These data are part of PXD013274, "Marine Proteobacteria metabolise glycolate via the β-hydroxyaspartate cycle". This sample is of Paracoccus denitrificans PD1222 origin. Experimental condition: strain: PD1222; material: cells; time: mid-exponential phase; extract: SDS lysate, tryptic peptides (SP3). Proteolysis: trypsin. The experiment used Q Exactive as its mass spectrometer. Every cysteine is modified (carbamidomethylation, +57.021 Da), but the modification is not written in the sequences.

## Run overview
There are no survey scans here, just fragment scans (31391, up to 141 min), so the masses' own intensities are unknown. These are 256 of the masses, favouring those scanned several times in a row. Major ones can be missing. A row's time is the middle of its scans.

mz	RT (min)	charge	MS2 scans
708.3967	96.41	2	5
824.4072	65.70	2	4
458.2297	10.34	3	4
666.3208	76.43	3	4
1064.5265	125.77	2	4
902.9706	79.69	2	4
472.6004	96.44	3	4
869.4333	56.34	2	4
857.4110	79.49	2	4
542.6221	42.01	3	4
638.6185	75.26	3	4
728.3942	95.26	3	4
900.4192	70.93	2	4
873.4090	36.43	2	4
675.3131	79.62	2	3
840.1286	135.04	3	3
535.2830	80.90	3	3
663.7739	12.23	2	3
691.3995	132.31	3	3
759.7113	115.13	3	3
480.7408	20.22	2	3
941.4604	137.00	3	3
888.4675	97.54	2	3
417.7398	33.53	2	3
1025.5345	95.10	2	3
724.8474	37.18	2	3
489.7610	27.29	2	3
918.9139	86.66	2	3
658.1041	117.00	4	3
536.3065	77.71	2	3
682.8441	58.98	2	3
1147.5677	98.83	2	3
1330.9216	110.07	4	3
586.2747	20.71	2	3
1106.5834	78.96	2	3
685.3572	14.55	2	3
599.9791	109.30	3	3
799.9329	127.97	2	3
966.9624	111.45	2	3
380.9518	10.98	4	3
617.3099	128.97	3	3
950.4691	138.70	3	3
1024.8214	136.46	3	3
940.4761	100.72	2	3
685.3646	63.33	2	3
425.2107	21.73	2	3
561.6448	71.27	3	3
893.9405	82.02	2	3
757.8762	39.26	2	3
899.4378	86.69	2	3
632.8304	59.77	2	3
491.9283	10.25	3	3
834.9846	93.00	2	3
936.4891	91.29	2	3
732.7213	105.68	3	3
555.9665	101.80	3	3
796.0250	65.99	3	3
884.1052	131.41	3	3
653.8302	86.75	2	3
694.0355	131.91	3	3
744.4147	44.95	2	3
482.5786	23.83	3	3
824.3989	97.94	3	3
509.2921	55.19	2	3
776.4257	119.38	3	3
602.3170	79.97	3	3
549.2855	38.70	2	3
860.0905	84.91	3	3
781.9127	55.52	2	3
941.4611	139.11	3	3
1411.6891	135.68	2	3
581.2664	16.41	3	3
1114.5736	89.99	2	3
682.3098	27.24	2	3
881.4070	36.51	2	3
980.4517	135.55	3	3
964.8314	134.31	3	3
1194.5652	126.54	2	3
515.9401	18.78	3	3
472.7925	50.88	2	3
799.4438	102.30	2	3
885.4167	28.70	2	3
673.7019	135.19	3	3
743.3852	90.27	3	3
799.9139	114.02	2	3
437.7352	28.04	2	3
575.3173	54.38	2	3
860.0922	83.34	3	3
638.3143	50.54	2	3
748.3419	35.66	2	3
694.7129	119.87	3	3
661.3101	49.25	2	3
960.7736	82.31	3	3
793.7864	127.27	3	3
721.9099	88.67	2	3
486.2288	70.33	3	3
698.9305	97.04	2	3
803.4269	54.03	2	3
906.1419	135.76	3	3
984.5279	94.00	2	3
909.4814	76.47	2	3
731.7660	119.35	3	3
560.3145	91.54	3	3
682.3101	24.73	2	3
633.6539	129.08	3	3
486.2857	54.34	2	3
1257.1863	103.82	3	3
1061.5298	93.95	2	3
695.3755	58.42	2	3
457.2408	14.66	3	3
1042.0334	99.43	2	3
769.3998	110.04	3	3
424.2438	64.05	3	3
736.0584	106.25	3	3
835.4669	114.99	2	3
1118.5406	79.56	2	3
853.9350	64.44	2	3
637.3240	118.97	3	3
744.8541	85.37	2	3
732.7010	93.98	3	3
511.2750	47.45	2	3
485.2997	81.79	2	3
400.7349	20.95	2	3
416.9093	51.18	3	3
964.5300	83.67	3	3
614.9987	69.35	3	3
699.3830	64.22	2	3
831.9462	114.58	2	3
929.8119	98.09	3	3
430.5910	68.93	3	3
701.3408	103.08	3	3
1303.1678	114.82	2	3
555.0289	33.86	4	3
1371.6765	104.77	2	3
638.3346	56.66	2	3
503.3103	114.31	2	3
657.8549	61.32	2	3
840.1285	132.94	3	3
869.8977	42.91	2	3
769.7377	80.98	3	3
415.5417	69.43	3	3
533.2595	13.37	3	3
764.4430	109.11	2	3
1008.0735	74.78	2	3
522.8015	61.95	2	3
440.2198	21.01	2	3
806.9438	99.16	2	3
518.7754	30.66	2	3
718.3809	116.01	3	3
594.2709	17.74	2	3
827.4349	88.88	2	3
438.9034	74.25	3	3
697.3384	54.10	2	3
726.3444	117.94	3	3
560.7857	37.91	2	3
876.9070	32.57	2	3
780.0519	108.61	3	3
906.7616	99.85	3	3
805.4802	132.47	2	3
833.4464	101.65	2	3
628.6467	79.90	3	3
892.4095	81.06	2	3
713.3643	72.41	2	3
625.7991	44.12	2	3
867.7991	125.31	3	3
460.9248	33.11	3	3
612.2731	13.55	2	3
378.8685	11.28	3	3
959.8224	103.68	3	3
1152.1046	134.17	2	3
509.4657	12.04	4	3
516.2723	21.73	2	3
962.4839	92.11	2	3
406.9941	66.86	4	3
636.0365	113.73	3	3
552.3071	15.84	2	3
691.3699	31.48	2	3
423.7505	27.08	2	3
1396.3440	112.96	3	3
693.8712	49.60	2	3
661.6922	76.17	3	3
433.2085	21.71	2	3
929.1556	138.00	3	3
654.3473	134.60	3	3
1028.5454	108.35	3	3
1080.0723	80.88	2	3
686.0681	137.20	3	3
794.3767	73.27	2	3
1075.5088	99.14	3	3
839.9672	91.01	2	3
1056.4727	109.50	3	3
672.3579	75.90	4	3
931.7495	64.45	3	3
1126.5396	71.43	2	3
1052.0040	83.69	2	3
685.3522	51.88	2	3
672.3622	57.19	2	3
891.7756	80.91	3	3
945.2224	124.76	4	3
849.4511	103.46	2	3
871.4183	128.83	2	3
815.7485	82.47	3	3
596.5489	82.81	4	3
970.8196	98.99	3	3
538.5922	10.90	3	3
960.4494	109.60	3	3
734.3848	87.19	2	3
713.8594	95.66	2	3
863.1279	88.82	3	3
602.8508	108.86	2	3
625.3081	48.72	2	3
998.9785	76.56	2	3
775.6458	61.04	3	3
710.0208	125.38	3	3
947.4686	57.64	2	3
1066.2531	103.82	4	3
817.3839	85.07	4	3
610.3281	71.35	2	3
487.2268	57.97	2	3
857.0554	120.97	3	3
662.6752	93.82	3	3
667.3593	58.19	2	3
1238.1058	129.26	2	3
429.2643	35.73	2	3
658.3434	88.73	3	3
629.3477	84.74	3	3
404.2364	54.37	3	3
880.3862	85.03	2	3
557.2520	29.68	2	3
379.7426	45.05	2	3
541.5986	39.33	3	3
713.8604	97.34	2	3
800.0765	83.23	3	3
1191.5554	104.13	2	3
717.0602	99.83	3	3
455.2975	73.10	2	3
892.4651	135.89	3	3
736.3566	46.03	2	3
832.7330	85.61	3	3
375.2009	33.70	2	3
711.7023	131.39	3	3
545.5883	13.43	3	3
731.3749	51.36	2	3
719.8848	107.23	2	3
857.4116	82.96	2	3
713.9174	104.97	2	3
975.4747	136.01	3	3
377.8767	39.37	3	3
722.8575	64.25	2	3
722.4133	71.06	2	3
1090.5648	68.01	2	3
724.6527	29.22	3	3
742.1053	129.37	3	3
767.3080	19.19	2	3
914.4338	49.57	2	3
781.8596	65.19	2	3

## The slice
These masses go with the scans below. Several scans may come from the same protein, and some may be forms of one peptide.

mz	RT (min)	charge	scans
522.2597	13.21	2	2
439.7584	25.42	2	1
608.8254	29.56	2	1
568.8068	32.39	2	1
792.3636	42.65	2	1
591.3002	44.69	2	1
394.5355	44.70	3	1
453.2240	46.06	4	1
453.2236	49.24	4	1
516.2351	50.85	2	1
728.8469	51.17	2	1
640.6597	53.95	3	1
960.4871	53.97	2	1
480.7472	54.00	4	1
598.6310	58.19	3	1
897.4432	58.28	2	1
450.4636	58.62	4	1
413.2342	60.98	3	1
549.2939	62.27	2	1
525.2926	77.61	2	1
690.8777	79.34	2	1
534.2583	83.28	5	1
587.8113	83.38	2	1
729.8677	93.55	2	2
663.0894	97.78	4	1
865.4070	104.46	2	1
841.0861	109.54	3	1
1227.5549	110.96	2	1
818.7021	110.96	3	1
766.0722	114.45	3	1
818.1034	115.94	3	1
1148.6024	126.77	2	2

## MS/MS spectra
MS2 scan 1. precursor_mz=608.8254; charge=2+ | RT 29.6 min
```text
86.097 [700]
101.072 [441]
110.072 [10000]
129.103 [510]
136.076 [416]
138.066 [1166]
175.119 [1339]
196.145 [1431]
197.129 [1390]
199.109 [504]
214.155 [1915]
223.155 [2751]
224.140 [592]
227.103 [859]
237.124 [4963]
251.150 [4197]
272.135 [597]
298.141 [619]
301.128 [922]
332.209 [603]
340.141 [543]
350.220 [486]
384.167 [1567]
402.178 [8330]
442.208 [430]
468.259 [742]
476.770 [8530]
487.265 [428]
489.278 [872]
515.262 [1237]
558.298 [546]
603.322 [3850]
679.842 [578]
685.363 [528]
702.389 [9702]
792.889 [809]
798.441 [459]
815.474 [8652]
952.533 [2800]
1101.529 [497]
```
Peptide candidates:
* TYHLVNSINR | 99%
Fragment assignments: 175.119 = y1 +R; 489.278 = y4 +SIN; 603.322 = y5 +N; 702.389 = y6 +V; 815.474 = y7 +L; 952.533 = y8 +H; 476.770 = y8++; 558.298 = y9++ +Y; 402.178 = b3 +TYH; 515.262 = b4 +L; 272.135 = y2-NH3; 685.363 = y6-NH3; 798.441 = y7-NH3; 468.259 = y8-NH3++; 384.167 = b3-H2O; 237.124 = a2; 487.265 = a4; 223.155 = int. HL-CO; 251.150 = int. HL; 301.128 = int. YH; 350.220 = int. HLV; 86.097 = immonium L/I; 110.072 = immonium H; 136.076 = immonium Y

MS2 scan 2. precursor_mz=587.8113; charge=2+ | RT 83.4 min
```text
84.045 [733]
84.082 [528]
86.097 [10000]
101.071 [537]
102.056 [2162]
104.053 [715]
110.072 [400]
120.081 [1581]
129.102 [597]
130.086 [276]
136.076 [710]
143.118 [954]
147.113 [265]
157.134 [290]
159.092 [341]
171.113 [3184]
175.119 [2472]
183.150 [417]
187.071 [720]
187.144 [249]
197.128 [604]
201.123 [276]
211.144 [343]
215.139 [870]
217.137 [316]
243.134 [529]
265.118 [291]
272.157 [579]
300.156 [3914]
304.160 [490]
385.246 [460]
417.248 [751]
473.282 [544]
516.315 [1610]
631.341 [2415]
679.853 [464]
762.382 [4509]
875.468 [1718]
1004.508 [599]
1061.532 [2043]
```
Peptide candidates:
* LGEIMDVLER | 99%
Fragment assignments: 175.119 = y1 +R; 304.160 = y2 +E; 417.248 = y3 +L; 516.315 = y4 +V; 631.341 = y5 +D; 762.382 = y6 +M; 875.468 = y7 +I; 1004.508 = y8 +E; 1061.532 = y9 +G; 171.113 = b2 +LG; 300.156 = b3 +E; 143.118 = a2; 187.071 = int. GE; 215.139 = int. EI-CO; 243.134 = int. EI; 84.045 = immonium E-H2O; 86.097 = immonium L/I; 102.056 = immonium E; 104.053 = immonium M

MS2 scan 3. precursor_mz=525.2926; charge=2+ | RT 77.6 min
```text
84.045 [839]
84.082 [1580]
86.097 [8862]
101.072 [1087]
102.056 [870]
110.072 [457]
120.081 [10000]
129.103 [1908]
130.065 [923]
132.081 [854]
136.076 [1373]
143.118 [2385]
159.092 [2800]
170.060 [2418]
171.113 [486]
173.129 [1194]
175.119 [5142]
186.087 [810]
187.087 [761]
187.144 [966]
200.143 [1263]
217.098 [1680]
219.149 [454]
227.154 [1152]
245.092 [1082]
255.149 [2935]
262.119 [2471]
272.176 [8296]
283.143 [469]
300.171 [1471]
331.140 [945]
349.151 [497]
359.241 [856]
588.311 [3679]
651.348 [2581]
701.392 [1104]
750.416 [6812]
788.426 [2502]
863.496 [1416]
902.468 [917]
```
Peptide candidates:
* WIVYEALR | 99%
Fragment assignments: 175.119 = y1 +R; 359.241 = y3 +AL; 651.348 = y5 +YE; 750.416 = y6 +V; 863.496 = y7 +I; 300.171 = b2 +WI; 272.176 = a2; 84.045 = immonium E-H2O; 86.097 = immonium L/I; 102.056 = immonium E; 136.076 = immonium Y; 159.092 = immonium W

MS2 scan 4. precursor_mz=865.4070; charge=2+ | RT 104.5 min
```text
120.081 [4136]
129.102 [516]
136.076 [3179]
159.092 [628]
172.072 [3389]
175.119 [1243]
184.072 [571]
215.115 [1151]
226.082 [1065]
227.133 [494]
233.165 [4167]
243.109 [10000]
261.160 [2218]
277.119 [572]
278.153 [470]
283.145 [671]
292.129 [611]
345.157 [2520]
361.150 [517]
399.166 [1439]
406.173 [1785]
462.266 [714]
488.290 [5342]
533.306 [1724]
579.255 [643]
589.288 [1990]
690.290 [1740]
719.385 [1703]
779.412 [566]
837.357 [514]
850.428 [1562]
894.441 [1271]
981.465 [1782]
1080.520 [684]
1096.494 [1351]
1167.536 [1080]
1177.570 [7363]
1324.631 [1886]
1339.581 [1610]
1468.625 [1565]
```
Peptide candidates:
* NGAYFPWDYQPLMK | 99%
Fragment assignments: 278.153 = y2 +MK; 488.290 = y4 +PL; 779.412 = y6 +YQ; 894.441 = y7 +D; 1080.520 = y8 +W; 1177.570 = y9 +P; 589.288 = y9++; 1324.631 = y10 +F; 172.072 = b2 +NG; 243.109 = b3 +A; 406.173 = b4 +Y; 1339.581 = b11; 129.102 = y1-H2O; 226.082 = b3-NH3; 215.115 = a3; 292.129 = int. YQ; 399.166 = int. PWD; 690.290 = int. PWDYQ; 120.081 = immonium F; 136.076 = immonium Y; 159.092 = immonium W
Looks chimeric with: LFEGDADMMWASLSR (2+), giving 175.119 = y1; 261.160 = b2; 462.266 = y4; 533.306 = y5; 719.385 = y6; 850.428 = y7; 981.465 = y8; 1096.494 = y9; 1167.536 = y10; 1468.625 = y13

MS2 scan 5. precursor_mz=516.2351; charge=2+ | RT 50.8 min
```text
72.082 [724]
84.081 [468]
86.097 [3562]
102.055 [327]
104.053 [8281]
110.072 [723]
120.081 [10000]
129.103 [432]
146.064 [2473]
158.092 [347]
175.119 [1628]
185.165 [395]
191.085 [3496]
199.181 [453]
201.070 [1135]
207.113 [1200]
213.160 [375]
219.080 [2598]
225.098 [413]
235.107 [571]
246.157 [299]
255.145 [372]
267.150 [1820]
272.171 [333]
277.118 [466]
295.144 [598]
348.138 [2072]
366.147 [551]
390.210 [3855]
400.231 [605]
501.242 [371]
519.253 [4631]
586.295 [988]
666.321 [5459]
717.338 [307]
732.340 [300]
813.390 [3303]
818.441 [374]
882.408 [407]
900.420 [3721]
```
Peptide candidates:
* MSFFEGSAR | 99%
Fragment assignments: 175.119 = y1 +R; 246.157 = y2 +A; 390.210 = y4 +GS; 519.253 = y5 +E; 666.321 = y6 +F; 813.390 = y7 +F; 900.420 = y8 +S; 219.080 = b2 +MS; 366.147 = b3 +F; 158.092 = y1-NH3; 501.242 = y5-H2O; 882.408 = y8-H2O; 201.070 = b2-H2O; 348.138 = b3-H2O; 191.085 = a2; 207.113 = int. SF-CO; 235.107 = int. SF; 267.150 = int. FF-CO; 277.118 = int. FE; 295.144 = int. FF; 102.055 = immonium E; 104.053 = immonium M; 120.081 = immonium F

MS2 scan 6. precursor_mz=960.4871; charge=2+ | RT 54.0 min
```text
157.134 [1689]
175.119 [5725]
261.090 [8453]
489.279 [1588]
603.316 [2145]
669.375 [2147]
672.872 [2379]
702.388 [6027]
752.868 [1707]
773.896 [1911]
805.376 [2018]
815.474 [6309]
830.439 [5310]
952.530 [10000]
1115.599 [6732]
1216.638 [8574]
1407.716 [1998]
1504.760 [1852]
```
Against scan 1, the neutral mass is about 703.32 Da heavier. Recurring here: that scan's y1, y4, y5, y6, y7 and y8.
Peptide candidates:
* MELSDKTYHLVNSINR | 99%
Fragment assignments: 175.119 = y1 +R; 489.279 = y4 +SIN; 603.316 = y5 +N; 702.388 = y6 +V; 815.474 = y7 +L; 952.530 = y8 +H; 1115.599 = y9 +Y; 1216.638 = y10 +T; 672.872 = y11++ +K; 773.896 = y13++ +SD; 830.439 = y14++ +L; 261.090 = b2 +ME; 805.376 = b7

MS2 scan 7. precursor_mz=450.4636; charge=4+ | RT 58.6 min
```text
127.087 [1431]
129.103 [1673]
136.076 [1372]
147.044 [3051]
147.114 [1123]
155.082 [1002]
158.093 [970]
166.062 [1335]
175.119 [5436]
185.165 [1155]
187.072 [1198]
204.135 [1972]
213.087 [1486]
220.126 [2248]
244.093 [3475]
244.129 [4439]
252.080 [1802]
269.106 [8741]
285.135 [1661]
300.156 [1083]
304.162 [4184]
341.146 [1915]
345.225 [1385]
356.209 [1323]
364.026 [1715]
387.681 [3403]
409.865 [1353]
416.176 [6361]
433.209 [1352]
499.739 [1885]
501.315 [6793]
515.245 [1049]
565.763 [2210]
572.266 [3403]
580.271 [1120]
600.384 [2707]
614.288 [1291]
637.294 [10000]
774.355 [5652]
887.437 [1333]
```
Peptide candidates:
* MHFVGPDQLHGFEER | 99%
Fragment assignments: 175.119 = y1 +R; 304.162 = y2 +E; 433.209 = y3 +E; 580.271 = y4 +F; 637.294 = y5 +G; 774.355 = y6 +H; 387.681 = y6++; 887.437 = y7 +L; 565.763 = y9++ +DQ; 614.288 = y10++ +P; 409.865 = y10+++; 269.106 = b2 +MH; 416.176 = b3 +F; 515.245 = b4 +V; 572.266 = b5 +G; 158.093 = y1-NH3; 499.739 = y8-NH3++; 127.087 = int. GP-CO; 155.082 = int. GP; 213.087 = int. PD; 244.093 = int. DQ; 285.135 = int. HF; 341.146 = int. PDQ

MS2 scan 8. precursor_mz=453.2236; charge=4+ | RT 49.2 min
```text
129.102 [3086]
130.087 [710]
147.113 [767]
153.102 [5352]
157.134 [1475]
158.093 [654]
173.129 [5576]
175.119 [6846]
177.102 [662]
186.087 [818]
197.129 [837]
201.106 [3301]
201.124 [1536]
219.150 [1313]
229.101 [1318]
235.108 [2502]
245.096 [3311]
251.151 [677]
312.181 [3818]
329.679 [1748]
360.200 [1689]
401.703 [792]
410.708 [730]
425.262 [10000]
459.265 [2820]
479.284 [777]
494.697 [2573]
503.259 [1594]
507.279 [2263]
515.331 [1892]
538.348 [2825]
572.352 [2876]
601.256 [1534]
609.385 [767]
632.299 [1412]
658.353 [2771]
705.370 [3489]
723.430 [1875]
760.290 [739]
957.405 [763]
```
Peptide candidates:
* PMPM[Oxidation]RDDEVNAILHR | 50%
* PM[Oxidation]PMRDDEVNAILHR | 45%
The site of the modification is ambiguous.
Fragment assignments (top candidate): 175.119 = y1 +R; 312.181 = y2 +H; 425.262 = y3 +L; 538.348 = y4 +I; 609.385 = y5 +A; 723.430 = y6 +N; 229.101 = b2 +PM; 494.697 = b8++; 601.256 = b10++ +VN; 158.093 = y1-NH3; 201.106 = a2

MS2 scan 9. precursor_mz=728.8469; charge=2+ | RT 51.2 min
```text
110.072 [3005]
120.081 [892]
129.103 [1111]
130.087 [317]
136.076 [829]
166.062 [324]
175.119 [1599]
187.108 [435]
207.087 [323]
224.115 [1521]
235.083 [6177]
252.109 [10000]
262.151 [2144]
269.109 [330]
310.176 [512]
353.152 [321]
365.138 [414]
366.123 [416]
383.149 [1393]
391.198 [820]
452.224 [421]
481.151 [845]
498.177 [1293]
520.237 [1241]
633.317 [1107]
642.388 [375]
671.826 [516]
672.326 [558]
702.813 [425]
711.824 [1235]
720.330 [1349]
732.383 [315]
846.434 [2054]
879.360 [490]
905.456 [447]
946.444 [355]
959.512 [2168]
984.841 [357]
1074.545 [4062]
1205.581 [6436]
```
Peptide candidates:
* NHMDLNVLEESR | 99%
Fragment assignments: 175.119 = y1 +R; 262.151 = y2 +S; 391.198 = y3 +E; 520.237 = y4 +E; 633.317 = y5 +L; 732.383 = y6 +V; 846.434 = y7 +N; 959.512 = y8 +L; 1074.545 = y9 +D; 1205.581 = y10 +M; 671.826 = y11++ +H; 252.109 = b2 +NH; 383.149 = b3 +M; 498.177 = b4 +D; 235.083 = b2-NH3; 365.138 = b3-H2O; 366.123 = b3-NH3; 481.151 = b4-NH3; 224.115 = a2; 720.330 = precursor-NH3++; 269.109 = int. HM; 110.072 = immonium H; 672.326 = y11++ isotope

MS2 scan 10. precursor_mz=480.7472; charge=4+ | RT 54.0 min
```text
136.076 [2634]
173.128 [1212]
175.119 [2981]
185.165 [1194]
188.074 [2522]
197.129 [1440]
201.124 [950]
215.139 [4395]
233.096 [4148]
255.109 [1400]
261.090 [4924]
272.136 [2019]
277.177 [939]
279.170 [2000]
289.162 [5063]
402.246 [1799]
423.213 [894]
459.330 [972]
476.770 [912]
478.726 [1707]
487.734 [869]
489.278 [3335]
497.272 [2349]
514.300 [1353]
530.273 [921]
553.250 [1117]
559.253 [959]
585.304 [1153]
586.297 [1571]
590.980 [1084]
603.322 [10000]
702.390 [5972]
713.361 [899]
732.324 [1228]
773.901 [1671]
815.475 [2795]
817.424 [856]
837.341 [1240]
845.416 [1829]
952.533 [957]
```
The same neutral mass as scan 6, in a different charge state and at about the same time. Recurring here: scan 6's b2, y1, y4, y5, y6, y7, y8 and y13++.
Peptide candidates:
* MELSDKTYHLVNSINR | 99%
Fragment assignments: 175.119 = y1 +R; 289.162 = y2 +N; 402.246 = y3 +I; 489.278 = y4 +S; 603.322 = y5 +N; 702.390 = y6 +V; 815.475 = y7 +L; 952.533 = y8 +H; 476.770 = y8++; 773.901 = y13++; 261.090 = b2 +ME; 553.250 = b9++; 272.136 = y2-NH3; 586.297 = y5-NH3; 233.096 = a2; 173.128 = int. LS-CO; 201.124 = int. LS; 530.273 = int. KTYH; 136.076 = immonium Y

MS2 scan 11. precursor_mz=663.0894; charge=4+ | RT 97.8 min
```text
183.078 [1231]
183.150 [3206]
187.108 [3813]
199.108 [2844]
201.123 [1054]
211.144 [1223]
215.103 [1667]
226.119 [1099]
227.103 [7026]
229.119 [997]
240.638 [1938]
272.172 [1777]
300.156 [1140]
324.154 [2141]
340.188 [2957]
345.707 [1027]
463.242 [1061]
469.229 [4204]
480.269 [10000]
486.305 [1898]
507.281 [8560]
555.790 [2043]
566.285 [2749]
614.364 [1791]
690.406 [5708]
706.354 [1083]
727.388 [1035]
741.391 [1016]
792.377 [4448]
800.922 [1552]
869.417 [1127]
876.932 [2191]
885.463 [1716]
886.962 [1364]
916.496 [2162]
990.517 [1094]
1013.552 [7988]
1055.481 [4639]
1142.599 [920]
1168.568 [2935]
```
Peptide candidates:
* KYWDLYEGIPELEPPEPIPHAR | 90%
Fragment assignments: 480.269 = y4; 240.638 = y4++; 690.406 = y6 +PI; 345.707 = y6++; 916.496 = y8 +PE; 1013.552 = y9 +P; 507.281 = y9++; 1142.599 = y10 +E; 741.391 = y13++ +PEL; 706.354 = b5; 869.417 = b6 +Y; 1055.481 = b8 +EG; 1168.568 = b9 +I; 463.242 = y4-NH3; 183.150 = int. IP-CO; 199.108 = int. PE-CO; 201.123 = int. DL-CO; 211.144 = int. IP; 227.103 = int. PE; 229.119 = int. DL; 300.156 = int. EGI; 324.154 = int. EPP; 340.188 = int. IPE; 469.229 = int. PELE; 566.285 = int. PELEP

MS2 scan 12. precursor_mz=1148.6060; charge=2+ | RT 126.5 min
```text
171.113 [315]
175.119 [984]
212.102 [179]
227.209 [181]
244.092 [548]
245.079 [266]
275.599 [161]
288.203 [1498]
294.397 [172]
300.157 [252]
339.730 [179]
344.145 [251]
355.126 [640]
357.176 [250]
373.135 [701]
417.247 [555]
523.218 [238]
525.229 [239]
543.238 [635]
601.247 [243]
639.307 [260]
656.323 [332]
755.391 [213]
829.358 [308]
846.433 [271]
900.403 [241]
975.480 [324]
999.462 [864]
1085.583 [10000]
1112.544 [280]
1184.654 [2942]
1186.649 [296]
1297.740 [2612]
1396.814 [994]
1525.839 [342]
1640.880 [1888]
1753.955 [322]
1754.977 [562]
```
Peptide candidates:
* GIEDQIDEVLVPTEEVIEIR | 90%
Fragment assignments: 175.119 = y1 +R; 288.203 = y2 +I; 417.247 = y3 +E; 1085.583 = y9; 1184.654 = y10 +V; 1297.740 = y11 +L; 1396.814 = y12 +V; 1525.839 = y13 +E; 1640.880 = y14 +D; 1753.955 = y15 +I; 171.113 = b2 +GI; 300.157 = b3 +E; 543.238 = b5 +DQ; 656.323 = b6 +I; 900.403 = b8 +DE; 999.462 = b9 +V; 1112.544 = b10 +L; 525.229 = b5-H2O; 639.307 = b6-NH3; 244.092 = int. DQ; 245.079 = int. ED; 344.145 = int. DEV; 355.126 = int. EDQ-H2O; 357.176 = int. DQI; 373.135 = int. EDQ

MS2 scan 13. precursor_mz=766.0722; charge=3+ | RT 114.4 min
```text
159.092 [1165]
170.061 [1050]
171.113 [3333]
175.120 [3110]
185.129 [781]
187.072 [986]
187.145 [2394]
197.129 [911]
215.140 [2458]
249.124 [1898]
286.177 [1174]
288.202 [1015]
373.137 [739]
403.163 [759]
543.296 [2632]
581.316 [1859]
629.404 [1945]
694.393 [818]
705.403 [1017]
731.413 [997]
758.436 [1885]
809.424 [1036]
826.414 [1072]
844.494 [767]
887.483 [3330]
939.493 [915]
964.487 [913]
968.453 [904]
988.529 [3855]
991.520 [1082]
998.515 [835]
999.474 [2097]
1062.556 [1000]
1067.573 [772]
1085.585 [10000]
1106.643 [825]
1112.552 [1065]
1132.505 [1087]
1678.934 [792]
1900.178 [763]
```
The same neutral mass as scan 12, at another charge, but 12 min earlier. Recurring here: that scan's b2, b9, b10, y1, y2 and y9.
Peptide candidates:
* GIEDQIDEVLVPTEEVIEIR | 75%
* GLEEQIDDVLVPTEEVIEIR | 15%
The fragments do not clearly separate these candidates.
Fragment assignments (top candidate): 175.120 = y1 +R; 288.202 = y2 +I; 629.404 = y5 +VIE; 758.436 = y6 +E; 887.483 = y7 +E; 988.529 = y8 +T; 1085.585 = y9 +P; 543.296 = y9++; 171.113 = b2 +GI; 999.474 = b9; 1112.552 = b10 +L; 1067.573 = y9-H2O; 197.129 = int. VP; 373.137 = int. EDQ

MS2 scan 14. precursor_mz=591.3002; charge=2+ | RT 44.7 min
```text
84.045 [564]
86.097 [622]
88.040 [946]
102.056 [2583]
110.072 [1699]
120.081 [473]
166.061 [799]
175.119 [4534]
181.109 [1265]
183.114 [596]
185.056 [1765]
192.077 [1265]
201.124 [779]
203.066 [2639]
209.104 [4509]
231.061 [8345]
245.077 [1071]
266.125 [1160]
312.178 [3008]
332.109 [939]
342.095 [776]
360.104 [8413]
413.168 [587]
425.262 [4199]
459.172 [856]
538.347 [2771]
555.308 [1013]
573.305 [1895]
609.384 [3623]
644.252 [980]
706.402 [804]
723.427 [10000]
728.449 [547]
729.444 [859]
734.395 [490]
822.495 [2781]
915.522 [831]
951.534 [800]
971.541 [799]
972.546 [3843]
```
Peptide candidates:
* DDEVNAILHR | 99%
Fragment assignments: 175.119 = y1 +R; 312.178 = y2 +H; 425.262 = y3 +L; 538.347 = y4 +I; 609.384 = y5 +A; 723.427 = y6 +N; 822.495 = y7 +V; 951.534 = y8 +E; 231.061 = b2 +DD; 360.104 = b3 +E; 459.172 = b4 +V; 644.252 = b6 +NA; 706.402 = y6-NH3; 342.095 = b3-H2O; 88.040 = a1; 203.066 = a2; 332.109 = a3; 245.077 = int. DE; 84.045 = immonium E-H2O; 86.097 = immonium L/I; 102.056 = immonium E; 110.072 = immonium H

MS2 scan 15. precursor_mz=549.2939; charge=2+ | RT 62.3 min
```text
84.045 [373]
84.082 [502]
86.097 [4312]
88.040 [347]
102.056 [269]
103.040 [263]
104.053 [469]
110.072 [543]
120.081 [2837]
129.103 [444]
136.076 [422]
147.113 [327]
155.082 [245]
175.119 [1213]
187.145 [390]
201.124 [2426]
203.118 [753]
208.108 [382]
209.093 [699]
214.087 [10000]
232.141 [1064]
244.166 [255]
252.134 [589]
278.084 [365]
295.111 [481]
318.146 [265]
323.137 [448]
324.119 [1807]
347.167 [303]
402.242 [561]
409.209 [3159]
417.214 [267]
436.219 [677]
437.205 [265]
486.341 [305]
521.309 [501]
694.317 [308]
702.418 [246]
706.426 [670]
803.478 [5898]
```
Peptide candidates:
* FM[Oxidation]PGYVLVR | 99%
Fragment assignments: 175.119 = y1 +R; 486.341 = y4 +VLV; 706.426 = y6 +GY; 803.478 = y7 +P; 402.242 = y7++; 295.111 = b2 +FM[Oxidation]; 318.146 = int. PGY; 417.214 = int. PGYV; 86.097 = immonium L/I; 104.053 = immonium M; 120.081 = immonium F; 136.076 = immonium Y

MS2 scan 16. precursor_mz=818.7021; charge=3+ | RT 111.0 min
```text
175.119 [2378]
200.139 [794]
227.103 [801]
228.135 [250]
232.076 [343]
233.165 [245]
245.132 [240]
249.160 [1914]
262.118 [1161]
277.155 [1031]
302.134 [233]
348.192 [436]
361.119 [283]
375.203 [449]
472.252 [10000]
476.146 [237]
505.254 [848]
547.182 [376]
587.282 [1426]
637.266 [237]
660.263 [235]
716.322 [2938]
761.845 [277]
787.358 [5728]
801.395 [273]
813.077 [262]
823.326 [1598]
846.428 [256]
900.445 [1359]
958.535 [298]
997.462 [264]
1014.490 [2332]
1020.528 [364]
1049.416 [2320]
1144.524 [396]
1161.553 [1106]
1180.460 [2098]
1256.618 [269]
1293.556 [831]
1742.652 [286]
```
Peptide candidates:
* YIACEADPEMLFNLAEDPAER | 99%
Fragment assignments: 175.119 = y1 +R; 375.203 = y3 +AE; 472.252 = y4 +P; 587.282 = y5 +D; 716.322 = y6 +E; 787.358 = y7 +A; 900.445 = y8 +L; 1014.490 = y9 +N; 1161.553 = y10 +F; 277.155 = b2 +YI; 348.192 = b3 +A; 637.266 = b5 +CE; 823.326 = b7 +AD; 1049.416 = b9 +PE; 1180.460 = b10 +M; 1293.556 = b11 +L; 997.462 = y9-NH3; 1144.524 = y10-NH3; 1256.618 = y11-H2O; 249.160 = a2; 200.139 = int. NL-CO; 227.103 = int. PE; 228.135 = int. NL; 232.076 = int. AC; 245.132 = int. ML; 262.118 = int. FN; 361.119 = int. ACE; 476.146 = int. CEAD

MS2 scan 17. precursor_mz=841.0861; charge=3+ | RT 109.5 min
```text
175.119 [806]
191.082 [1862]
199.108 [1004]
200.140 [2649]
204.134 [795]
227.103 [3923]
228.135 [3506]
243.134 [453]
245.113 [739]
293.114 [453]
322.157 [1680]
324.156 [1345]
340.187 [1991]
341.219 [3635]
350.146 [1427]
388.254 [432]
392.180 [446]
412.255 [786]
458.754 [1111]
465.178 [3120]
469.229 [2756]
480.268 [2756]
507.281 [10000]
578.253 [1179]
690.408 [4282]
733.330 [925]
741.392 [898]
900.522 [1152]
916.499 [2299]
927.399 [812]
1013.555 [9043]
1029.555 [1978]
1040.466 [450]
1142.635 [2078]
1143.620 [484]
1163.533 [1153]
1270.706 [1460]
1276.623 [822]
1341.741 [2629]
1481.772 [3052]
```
Relative to scan 11, this peptide measures about 128.09 Da lighter. Recurring here: scan 11's y4, y6, y8, y9, y9++ and y13++. Shifted by that mass: that scan's b8 to 927.399 (b7 here), b9 to 1040.466 (b8 here).
Peptide candidates:
* YWDLYEGIPELEPPEPIPHAR | 99%
Fragment assignments: 175.119 = y1 +R; 480.268 = y4 +PHA; 690.408 = y6 +PI; 916.499 = y8 +PE; 458.754 = y8++; 1013.555 = y9 +P; 507.281 = y9++; 1481.772 = y13; 741.392 = y13++; 350.146 = b2 +YW; 465.178 = b3 +D; 927.399 = b7; 1040.466 = b8 +I; 322.157 = a2; 199.108 = int. PE-CO; 227.103 = int. PE; 243.134 = int. EL; 293.114 = int. YE; 324.156 = int. EPP; 340.187 = int. IPE; 392.180 = int. DLY; 469.229 = int. PELE
Looks chimeric with: NLIAQLEAEQIAALGK (2+), giving 204.134 = y2; 228.135 = b2; 341.219 = b3; 388.254 = y4; 412.255 = b4; 900.522 = y9; 1029.555 = y10; 1270.706 = y12; 1341.741 = y13

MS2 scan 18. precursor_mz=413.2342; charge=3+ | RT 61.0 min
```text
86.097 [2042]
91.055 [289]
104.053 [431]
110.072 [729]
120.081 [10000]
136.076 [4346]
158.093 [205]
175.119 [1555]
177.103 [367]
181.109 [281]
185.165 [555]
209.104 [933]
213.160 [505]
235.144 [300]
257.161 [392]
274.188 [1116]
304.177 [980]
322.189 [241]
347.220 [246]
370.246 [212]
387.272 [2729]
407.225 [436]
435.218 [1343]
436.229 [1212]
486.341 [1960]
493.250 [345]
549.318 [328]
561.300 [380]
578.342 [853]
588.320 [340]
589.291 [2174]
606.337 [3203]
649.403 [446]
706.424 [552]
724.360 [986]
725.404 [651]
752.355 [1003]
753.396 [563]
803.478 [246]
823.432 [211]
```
Against scan 15, this peptide measures about 140.11 Da heavier. Recurring here: scan 15's y1, y4, y6 and y7. Shifted by that mass: scan 15's b2 to 435.218 (b3 here).
Peptide candidates:
* RFMPGYVLVR | 99%
Fragment assignments: 175.119 = y1 +R; 274.188 = y2 +V; 387.272 = y3 +L; 486.341 = y4 +V; 649.403 = y5 +Y; 706.424 = y6 +G; 803.478 = y7 +P; 304.177 = b2 +RF; 435.218 = b3 +M; 589.291 = b5 +PG; 752.355 = b6 +Y; 158.093 = y1-NH3; 257.161 = y2-NH3; 370.246 = y3-NH3; 561.300 = a5; 724.360 = a6; 185.165 = int. VL-CO; 213.160 = int. VL; 86.097 = immonium L/I; 104.053 = immonium M; 120.081 = immonium F; 136.076 = immonium Y

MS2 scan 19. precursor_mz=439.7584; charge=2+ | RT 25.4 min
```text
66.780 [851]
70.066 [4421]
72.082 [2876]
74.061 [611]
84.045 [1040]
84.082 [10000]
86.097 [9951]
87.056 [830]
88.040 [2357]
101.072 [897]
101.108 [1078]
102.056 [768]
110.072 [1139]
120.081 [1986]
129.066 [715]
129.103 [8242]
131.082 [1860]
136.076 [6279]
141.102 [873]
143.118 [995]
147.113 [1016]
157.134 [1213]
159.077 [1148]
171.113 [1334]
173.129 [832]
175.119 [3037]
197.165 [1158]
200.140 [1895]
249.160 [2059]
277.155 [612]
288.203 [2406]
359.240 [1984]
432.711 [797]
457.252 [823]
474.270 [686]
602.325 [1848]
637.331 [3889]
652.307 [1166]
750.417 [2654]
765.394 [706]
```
Peptide candidates:
* KLYDLAR | 99%
Fragment assignments: 175.119 = y1 +R; 359.240 = y3 +LA; 474.270 = y4 +D; 637.331 = y5 +Y; 750.417 = y6 +L; 101.108 = a1; 84.082 = immonium K-NH3; 86.097 = immonium L/I; 88.040 = immonium D; 136.076 = immonium Y

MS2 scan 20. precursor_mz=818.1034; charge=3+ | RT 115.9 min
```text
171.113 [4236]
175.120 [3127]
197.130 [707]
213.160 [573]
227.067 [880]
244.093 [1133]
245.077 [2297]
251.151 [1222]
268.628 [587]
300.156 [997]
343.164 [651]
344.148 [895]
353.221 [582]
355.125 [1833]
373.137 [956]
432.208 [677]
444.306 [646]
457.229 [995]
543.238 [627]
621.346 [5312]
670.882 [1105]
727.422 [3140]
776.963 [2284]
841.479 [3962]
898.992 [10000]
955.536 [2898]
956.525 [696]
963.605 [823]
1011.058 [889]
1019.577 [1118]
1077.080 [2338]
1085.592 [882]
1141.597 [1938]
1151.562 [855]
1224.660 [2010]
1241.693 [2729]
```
Relative to scan 12, this peptide measures about 156.09 Da heavier. Shared peaks include scan 12's b2, b3, b5 and y1. Shifted by that mass: that scan's y9 to 1241.693 (y10 here).
Peptide candidates:
* GIEDQIDEVLVPTEEVIEIRR | 99%
Fragment assignments: 175.120 = y1 +R; 444.306 = y3 +IR; 1241.693 = y10; 621.346 = y10++; 670.882 = y11++ +V; 727.422 = y12++ +L; 776.963 = y13++ +V; 841.479 = y14++ +E; 898.992 = y15++ +D; 955.536 = y16++ +I; 1019.577 = y17++ +Q; 1077.080 = y18++ +D; 1141.597 = y19++ +E; 171.113 = b2 +GI; 300.156 = b3 +E; 543.238 = b5 +DQ; 1224.660 = y10-NH3; 1011.058 = y17-NH3++; 197.130 = int. VP; 213.160 = int. VL; 227.067 = int. ED-H2O; 244.093 = int. DQ; 245.077 = int. ED; 344.148 = int. DEV; 355.125 = int. EDQ-H2O; 373.137 = int. EDQ; 457.229 = int. IDEV

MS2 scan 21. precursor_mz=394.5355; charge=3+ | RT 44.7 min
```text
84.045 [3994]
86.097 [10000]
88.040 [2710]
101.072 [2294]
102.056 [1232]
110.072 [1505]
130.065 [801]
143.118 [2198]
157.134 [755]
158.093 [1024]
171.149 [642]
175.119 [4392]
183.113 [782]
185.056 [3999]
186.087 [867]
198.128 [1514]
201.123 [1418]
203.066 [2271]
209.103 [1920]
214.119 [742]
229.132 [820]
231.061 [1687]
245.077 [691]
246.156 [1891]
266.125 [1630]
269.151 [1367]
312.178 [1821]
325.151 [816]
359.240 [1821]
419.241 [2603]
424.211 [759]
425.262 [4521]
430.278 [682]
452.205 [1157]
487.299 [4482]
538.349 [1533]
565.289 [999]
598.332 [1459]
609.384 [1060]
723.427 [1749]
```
Same neutral mass as scan 14, at another charge and at about the same time. The peaks in common include that scan's b2, y1, y2, y3, y4, y5 and y6.
Peptide candidates:
* DDEVNAILHR | 99%
Fragment assignments: 175.119 = y1 +R; 312.178 = y2 +H; 425.262 = y3 +L; 538.349 = y4 +I; 609.384 = y5 +A; 723.427 = y6 +N; 231.061 = b2 +DD; 158.093 = y1-NH3; 88.040 = a1; 203.066 = a2; 186.087 = int. NA; 214.119 = int. VN; 245.077 = int. DE; 84.045 = immonium E-H2O; 86.097 = immonium L/I; 102.056 = immonium E; 110.072 = immonium H
Looks chimeric with: AHGWLQGAIAR (3+), giving 209.103 = b2; 246.156 = y2; 266.125 = b3; 359.240 = y3; 430.278 = y4; 452.205 = b4; 487.299 = y5; 565.289 = b5

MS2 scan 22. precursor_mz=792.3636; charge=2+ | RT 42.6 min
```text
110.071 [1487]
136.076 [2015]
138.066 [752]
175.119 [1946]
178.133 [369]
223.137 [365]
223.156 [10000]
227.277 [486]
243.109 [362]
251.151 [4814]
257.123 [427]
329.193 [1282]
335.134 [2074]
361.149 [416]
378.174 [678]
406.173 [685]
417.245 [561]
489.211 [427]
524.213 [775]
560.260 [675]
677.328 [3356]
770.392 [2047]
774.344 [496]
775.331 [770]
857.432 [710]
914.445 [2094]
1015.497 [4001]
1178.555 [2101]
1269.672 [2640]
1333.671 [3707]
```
Peptide candidates:
* YGNAYTGSPLCAPGR | 99%
Fragment assignments: 175.119 = y1 +R; 329.193 = y3 +PG; 560.260 = y5 +CA; 770.392 = y7 +PL; 857.432 = y8 +S; 914.445 = y9 +G; 1015.497 = y10 +T; 1178.555 = y11 +Y; 335.134 = b3 +YGN; 406.173 = b4 +A; 378.174 = a4; 243.109 = int. GNA; 136.076 = immonium Y

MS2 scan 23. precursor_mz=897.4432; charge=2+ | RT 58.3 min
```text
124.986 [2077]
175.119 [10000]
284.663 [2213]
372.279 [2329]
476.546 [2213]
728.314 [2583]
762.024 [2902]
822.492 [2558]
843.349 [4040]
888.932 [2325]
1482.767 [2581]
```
Against scan 14, the neutral mass is about 612.29 Da heavier. Shared peaks include scan 14's y1 and y7. Moved by the same mass: that scan's b2 to 843.349 (b7 here).
Peptide candidates:
* PMPMRDDEVNAILHR | 90%
Fragment assignments: 175.119 = y1 +R; 822.492 = y7; 728.314 = b6; 843.349 = b7 +D; 888.932 = precursor-NH3++

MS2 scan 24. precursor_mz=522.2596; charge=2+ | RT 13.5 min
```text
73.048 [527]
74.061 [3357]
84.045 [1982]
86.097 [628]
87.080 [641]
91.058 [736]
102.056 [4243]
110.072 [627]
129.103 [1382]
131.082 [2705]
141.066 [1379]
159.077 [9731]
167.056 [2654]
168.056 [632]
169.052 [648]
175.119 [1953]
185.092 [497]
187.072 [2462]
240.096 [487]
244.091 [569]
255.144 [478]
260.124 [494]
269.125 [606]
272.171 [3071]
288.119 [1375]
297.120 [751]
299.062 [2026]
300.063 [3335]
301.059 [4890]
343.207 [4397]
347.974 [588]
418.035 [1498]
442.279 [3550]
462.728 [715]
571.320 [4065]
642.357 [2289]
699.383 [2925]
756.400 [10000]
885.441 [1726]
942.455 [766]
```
Peptide candidates:
* TGEGGAEVAPR | 99%
Fragment assignments: 175.119 = y1 +R; 272.171 = y2 +P; 343.207 = y3 +A; 442.279 = y4 +V; 571.320 = y5 +E; 642.357 = y6 +A; 699.383 = y7 +G; 756.400 = y8 +G; 885.441 = y9 +E; 942.455 = y10 +G; 159.077 = b2 +TG; 288.119 = b3 +E; 255.144 = y2-NH3; 462.728 = y10-H2O++; 141.066 = b2-H2O; 74.061 = a1; 131.082 = a2; 260.124 = a3; 187.072 = int. GE; 244.091 = int. GEG; 84.045 = immonium E-H2O; 102.056 = immonium E

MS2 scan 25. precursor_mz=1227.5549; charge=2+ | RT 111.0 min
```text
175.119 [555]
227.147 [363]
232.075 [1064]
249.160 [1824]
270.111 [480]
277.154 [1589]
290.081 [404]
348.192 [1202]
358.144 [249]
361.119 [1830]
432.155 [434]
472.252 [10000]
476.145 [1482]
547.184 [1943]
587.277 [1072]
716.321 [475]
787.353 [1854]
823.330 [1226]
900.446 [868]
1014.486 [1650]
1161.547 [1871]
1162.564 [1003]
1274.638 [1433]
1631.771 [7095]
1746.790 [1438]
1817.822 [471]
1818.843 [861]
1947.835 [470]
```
The same neutral mass as scan 16, in a different charge state and at about the same time. Recurring here: scan 16's y1, y4, y5, y6, y7, y8, y9 and y10.
Peptide candidates:
* YIACEADPEMLFNLAEDPAER | 99%
Fragment assignments: 175.119 = y1 +R; 472.252 = y4 +PAE; 587.277 = y5 +D; 716.321 = y6 +E; 787.353 = y7 +A; 900.446 = y8 +L; 1014.486 = y9 +N; 1161.547 = y10 +F; 1274.638 = y11 +L; 1631.771 = y14 +PEM; 1746.790 = y15 +D; 1817.822 = y16 +A; 277.154 = b2 +YI; 348.192 = b3 +A; 823.330 = b7; 249.160 = a2; 232.075 = int. AC; 290.081 = int. CE; 358.144 = int. PEM; 361.119 = int. ACE; 432.155 = int. ACEA; 476.145 = int. CEAD

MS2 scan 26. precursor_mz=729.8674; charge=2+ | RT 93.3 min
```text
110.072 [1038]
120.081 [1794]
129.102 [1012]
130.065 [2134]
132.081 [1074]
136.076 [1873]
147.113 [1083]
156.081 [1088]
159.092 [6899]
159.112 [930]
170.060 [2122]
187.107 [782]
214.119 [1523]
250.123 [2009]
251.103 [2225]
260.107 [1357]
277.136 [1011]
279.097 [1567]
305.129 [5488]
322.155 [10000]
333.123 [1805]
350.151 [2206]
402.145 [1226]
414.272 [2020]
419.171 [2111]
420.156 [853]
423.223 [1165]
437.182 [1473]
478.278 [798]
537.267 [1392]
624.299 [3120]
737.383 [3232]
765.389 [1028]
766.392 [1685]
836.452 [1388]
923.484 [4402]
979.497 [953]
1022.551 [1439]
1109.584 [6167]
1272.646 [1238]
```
Peptide candidates:
* WYSVSVLSNFEK | 99%
Fragment assignments: 147.113 = y1 +K; 423.223 = y3 +FE; 537.267 = y4 +N; 624.299 = y5 +S; 737.383 = y6 +L; 836.452 = y7 +V; 923.484 = y8 +S; 1022.551 = y9 +V; 1109.584 = y10 +S; 1272.646 = y11 +Y; 350.151 = b2 +WY; 437.182 = b3 +S; 129.102 = y1-H2O; 419.171 = b3-H2O; 322.155 = a2; 159.112 = int. SV-CO; 187.107 = int. SV; 251.103 = int. YS; 120.081 = immonium F; 136.076 = immonium Y; 159.092 = immonium W

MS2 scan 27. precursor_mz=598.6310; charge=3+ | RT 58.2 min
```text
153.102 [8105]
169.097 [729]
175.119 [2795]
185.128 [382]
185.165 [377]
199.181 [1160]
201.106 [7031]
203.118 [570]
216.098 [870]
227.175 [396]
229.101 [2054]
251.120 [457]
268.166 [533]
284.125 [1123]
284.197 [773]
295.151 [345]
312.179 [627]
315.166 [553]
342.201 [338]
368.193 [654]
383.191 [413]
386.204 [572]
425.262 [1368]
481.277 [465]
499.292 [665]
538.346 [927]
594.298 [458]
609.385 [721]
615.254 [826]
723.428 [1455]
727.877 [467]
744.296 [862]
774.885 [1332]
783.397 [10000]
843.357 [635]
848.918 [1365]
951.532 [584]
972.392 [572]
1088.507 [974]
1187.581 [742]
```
Relative to scan 14, this peptide measures about 612.29 Da heavier. The peaks in common include that scan's y1, y2, y3, y4, y5, y6 and y8. Moved by the same mass: that scan's b2 to 843.357 (b7 here), b3 to 972.392 (b8 here).
Peptide candidates:
* PMPMRDDEVNAILHR | 99%
Fragment assignments: 175.119 = y1 +R; 312.179 = y2 +H; 425.262 = y3 +L; 538.346 = y4 +I; 609.385 = y5 +A; 723.428 = y6 +N; 951.532 = y8 +EV; 783.397 = y13++; 848.918 = y14++ +M; 229.101 = b2 +PM; 843.357 = b7; 972.392 = b8 +E; 295.151 = y2-NH3; 774.885 = y13-NH3++; 201.106 = a2; 185.128 = int. AI; 199.181 = int. IL-CO; 227.175 = int. IL; 615.254 = int. PMRDD; 744.296 = int. PMRDDE

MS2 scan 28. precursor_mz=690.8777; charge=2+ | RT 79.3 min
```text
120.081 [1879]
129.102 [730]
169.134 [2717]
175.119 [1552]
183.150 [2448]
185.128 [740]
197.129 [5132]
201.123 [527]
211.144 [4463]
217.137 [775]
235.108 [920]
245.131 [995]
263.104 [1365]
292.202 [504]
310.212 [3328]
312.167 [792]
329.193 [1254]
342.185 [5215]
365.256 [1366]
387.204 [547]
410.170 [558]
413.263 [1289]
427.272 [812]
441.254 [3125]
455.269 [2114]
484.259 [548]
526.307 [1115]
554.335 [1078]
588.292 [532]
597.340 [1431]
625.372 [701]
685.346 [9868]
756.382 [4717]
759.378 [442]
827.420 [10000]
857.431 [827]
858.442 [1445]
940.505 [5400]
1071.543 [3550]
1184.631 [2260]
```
Peptide candidates:
* VPLMIAAPGMAPGR | 99%
Fragment assignments: 175.119 = y1 +R; 329.193 = y3 +PG; 588.292 = y6 +GMA; 685.346 = y7 +P; 756.382 = y8 +A; 827.420 = y9 +A; 940.505 = y10 +I; 1071.543 = y11 +M; 1184.631 = y12 +L; 197.129 = b2 +VP; 310.212 = b3 +L; 441.254 = b4 +M; 554.335 = b5 +I; 625.372 = b6 +A; 312.167 = y3-NH3; 292.202 = b3-H2O; 169.134 = a2; 183.150 = int. PL-CO; 185.128 = int. IA; 211.144 = int. PL; 217.137 = int. LM-CO; 245.131 = int. LM; 342.185 = int. PLM; 387.204 = int. MIAA; 455.269 = int. PLMI; 526.307 = int. PLMIA; 597.340 = int. PLMIAA

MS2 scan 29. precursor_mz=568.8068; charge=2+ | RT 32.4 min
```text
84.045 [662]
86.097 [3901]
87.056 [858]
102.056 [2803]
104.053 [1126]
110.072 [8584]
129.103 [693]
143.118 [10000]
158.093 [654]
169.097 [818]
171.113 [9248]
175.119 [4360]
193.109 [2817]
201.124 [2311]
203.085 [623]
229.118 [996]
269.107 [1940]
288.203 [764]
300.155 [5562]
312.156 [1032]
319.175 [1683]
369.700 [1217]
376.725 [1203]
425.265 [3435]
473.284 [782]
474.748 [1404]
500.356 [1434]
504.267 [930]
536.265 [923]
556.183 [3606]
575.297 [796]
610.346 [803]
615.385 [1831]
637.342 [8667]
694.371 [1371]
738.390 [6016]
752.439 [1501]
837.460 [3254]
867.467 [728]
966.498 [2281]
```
Peptide candidates:
* GLEVTPDHIR | 99%
Fragment assignments: 175.119 = y1 +R; 288.203 = y2 +I; 425.265 = y3 +H; 637.342 = y5 +PD; 319.175 = y5++; 738.390 = y6 +T; 369.700 = y6++; 837.460 = y7 +V; 966.498 = y8 +E; 171.113 = b2 +GL; 300.155 = b3 +E; 158.093 = y1-NH3; 474.748 = y8-H2O++; 143.118 = a2; 201.124 = int. VT; 229.118 = int. EV; 84.045 = immonium E-H2O; 86.097 = immonium L/I; 102.056 = immonium E; 110.072 = immonium H

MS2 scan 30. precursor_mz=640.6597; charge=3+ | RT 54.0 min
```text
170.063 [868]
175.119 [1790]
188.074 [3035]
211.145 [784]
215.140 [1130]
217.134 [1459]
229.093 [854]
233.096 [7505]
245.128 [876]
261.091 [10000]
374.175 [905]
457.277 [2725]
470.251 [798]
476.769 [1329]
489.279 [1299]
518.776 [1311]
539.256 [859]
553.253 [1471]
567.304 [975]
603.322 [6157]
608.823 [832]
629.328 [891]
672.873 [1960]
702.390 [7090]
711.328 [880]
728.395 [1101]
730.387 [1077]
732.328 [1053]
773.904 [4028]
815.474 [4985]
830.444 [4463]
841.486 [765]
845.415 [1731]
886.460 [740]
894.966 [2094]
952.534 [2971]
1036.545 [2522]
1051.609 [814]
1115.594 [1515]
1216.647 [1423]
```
The same neutral mass as scan 6, in a different charge state and at about the same time. Shared peaks include that scan's y6, y7, y8, y9, y10, y11++, y13++ and y14++.
Peptide candidates:
* MELSDKTYHLVNSINR | 99%
Fragment assignments: 175.119 = y1 +R; 489.279 = y4 +SIN; 603.322 = y5 +N; 702.390 = y6 +V; 815.474 = y7 +L; 952.534 = y8 +H; 476.769 = y8++; 1115.594 = y9 +Y; 1216.647 = y10 +T; 608.823 = y10++; 672.873 = y11++ +K; 730.387 = y12++ +D; 773.904 = y13++ +S; 830.444 = y14++ +L; 894.966 = y15++ +E; 261.091 = b2 +ME; 374.175 = b3 +L; 553.253 = b9++; 886.460 = y15-NH3++; 233.096 = a2

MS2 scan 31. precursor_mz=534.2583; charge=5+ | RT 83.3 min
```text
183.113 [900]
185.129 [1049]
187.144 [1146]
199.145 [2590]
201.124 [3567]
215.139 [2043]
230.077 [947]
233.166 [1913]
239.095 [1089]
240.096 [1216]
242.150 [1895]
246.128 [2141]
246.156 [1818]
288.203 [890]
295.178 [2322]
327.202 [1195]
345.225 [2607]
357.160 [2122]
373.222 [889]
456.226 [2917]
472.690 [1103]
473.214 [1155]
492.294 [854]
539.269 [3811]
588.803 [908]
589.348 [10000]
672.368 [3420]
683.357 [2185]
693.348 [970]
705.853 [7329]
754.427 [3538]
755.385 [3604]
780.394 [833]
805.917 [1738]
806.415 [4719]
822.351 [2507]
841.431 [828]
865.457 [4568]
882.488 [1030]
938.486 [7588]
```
Peptide candidates:
* GGDDRPWCLTVSFTHPHDPFVAR | 99%
Fragment assignments: 246.156 = y2 +AR; 345.225 = y3 +V; 492.294 = y4 +F; 589.348 = y5 +P; 295.178 = y5++; 841.431 = y7 +HD; 938.486 = y8 +P; 588.803 = y10++ +TH; 705.853 = y12++ +SF; 755.385 = y13++ +V; 805.917 = y14++ +T; 230.077 = b3 +GGD; 472.690 = b8++; 183.113 = int. TV-H2O; 187.144 = int. LT-CO; 201.124 = int. TV; 215.139 = int. LT; 473.214 = int. SFTH

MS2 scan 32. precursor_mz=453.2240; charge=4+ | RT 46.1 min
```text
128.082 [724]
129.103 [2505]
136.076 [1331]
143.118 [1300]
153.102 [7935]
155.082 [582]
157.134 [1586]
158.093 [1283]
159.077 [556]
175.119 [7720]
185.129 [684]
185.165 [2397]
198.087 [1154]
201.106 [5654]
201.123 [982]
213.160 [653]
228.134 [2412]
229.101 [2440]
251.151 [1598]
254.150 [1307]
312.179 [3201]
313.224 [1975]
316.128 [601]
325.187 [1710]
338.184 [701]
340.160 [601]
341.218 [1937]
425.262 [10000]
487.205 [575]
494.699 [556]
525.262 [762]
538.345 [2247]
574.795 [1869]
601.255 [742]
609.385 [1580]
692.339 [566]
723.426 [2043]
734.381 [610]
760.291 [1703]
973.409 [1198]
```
Relative to scan 27, this peptide measures about 16.00 Da heavier. The peaks in common include scan 27's b2, y1, y2, y3, y4, y5 and y6.
Peptide candidates:
* PMPM[Oxidation]RDDEVNAILHR | 90%
Fragment assignments: 175.119 = y1 +R; 312.179 = y2 +H; 425.262 = y3 +L; 538.345 = y4 +I; 609.385 = y5 +A; 723.426 = y6 +N; 229.101 = b2 +PM; 494.699 = b8++; 601.255 = b10++ +VN; 158.093 = y1-NH3; 201.106 = a2; 157.134 = int. AI-CO; 185.129 = int. AI; 251.151 = int. LH; 760.291 = int. PM[Oxidation]RDDE

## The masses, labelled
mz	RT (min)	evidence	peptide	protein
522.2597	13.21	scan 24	TGEGGAEVAPR	nusG
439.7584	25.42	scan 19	KLYDLAR	Sulfatase (A1B4D3)
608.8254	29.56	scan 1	TYHLVNSINR	nusG
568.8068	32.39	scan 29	GLEVTPDHIR	Sulfatase (A1B4D3)
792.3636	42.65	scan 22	YGNAYTGSPLCAPGR	Sulfatase (A1B4D3)
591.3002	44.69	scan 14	DDEVNAILHR	nusG
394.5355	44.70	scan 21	DDEVNAILHR	nusG
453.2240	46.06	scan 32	PMPM[Oxidation]RDDEVNAILHR	nusG
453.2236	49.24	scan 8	PMPM[Oxidation]RDDEVNAILHR (site uncertain)	nusG
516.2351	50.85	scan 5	MSFFEGSAR	Sulfatase (A1B4D3)
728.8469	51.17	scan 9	NHMDLNVLEESR	Sulfatase (A1B4D3)
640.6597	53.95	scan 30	MELSDKTYHLVNSINR	nusG
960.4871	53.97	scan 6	MELSDKTYHLVNSINR	nusG
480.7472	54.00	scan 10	MELSDKTYHLVNSINR	nusG
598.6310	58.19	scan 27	PMPMRDDEVNAILHR	nusG
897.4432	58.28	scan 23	PMPMRDDEVNAILHR	nusG
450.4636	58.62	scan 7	MHFVGPDQLHGFEER	Sulfatase (A1B4D3)
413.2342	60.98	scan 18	RFMPGYVLVR	nusG
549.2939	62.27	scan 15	FM[Oxidation]PGYVLVR	nusG
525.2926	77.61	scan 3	WIVYEALR	Sulfatase (A1B4D3)
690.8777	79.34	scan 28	VPLMIAAPGMAPGR	Sulfatase (A1B4D3)
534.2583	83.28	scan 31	GGDDRPWCLTVSFTHPHDPFVAR	Sulfatase (A1B4D3)
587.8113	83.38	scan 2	LGEIMDVLER	Sulfatase (A1B4D3)
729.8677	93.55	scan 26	WYSVSVLSNFEK	nusG
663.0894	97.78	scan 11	KYWDLYEGIPELEPPEPIPHAR	Sulfatase (A1B4D3)
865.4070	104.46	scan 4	NGAYFPWDYQPLMK	Sulfatase (A1B4D3)
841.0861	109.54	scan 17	YWDLYEGIPELEPPEPIPHAR	Sulfatase (A1B4D3)
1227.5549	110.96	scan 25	YIACEADPEMLFNLAEDPAER	Sulfatase (A1B4D3)
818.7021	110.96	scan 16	YIACEADPEMLFNLAEDPAER	Sulfatase (A1B4D3)
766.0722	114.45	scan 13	GIEDQIDEVLVPTEEVIEIR (uncertain)	nusG, if the peptide is right
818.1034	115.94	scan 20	GIEDQIDEVLVPTEEVIEIRR	nusG
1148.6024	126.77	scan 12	GIEDQIDEVLVPTEEVIEIR	nusG

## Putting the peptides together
- Scans 1, 6, 8, 10, 12, 14, 15, 18, 20, 21, 23, 24, 26, 27, 30 and 32: 10 peptides of Transcription termination/antitermination protein NusG (nusG, A1B010). These scans cover residues 5-16, 30-50, 59-84 and 95-120 of its 179 residues. Scan 13 may belong here too.
- Scans 2, 3, 4, 5, 7, 9, 11, 16, 17, 19, 22, 25, 28, 29 and 31: 14 peptides of Sulfatase (Pden_2286, A1B4D3). These scans cover residues 42-56, 101-115, 173-202, 204-225, 241-250, 267-276, 302-324, 391-411, 452-473 and 481-492 of its 498 residues.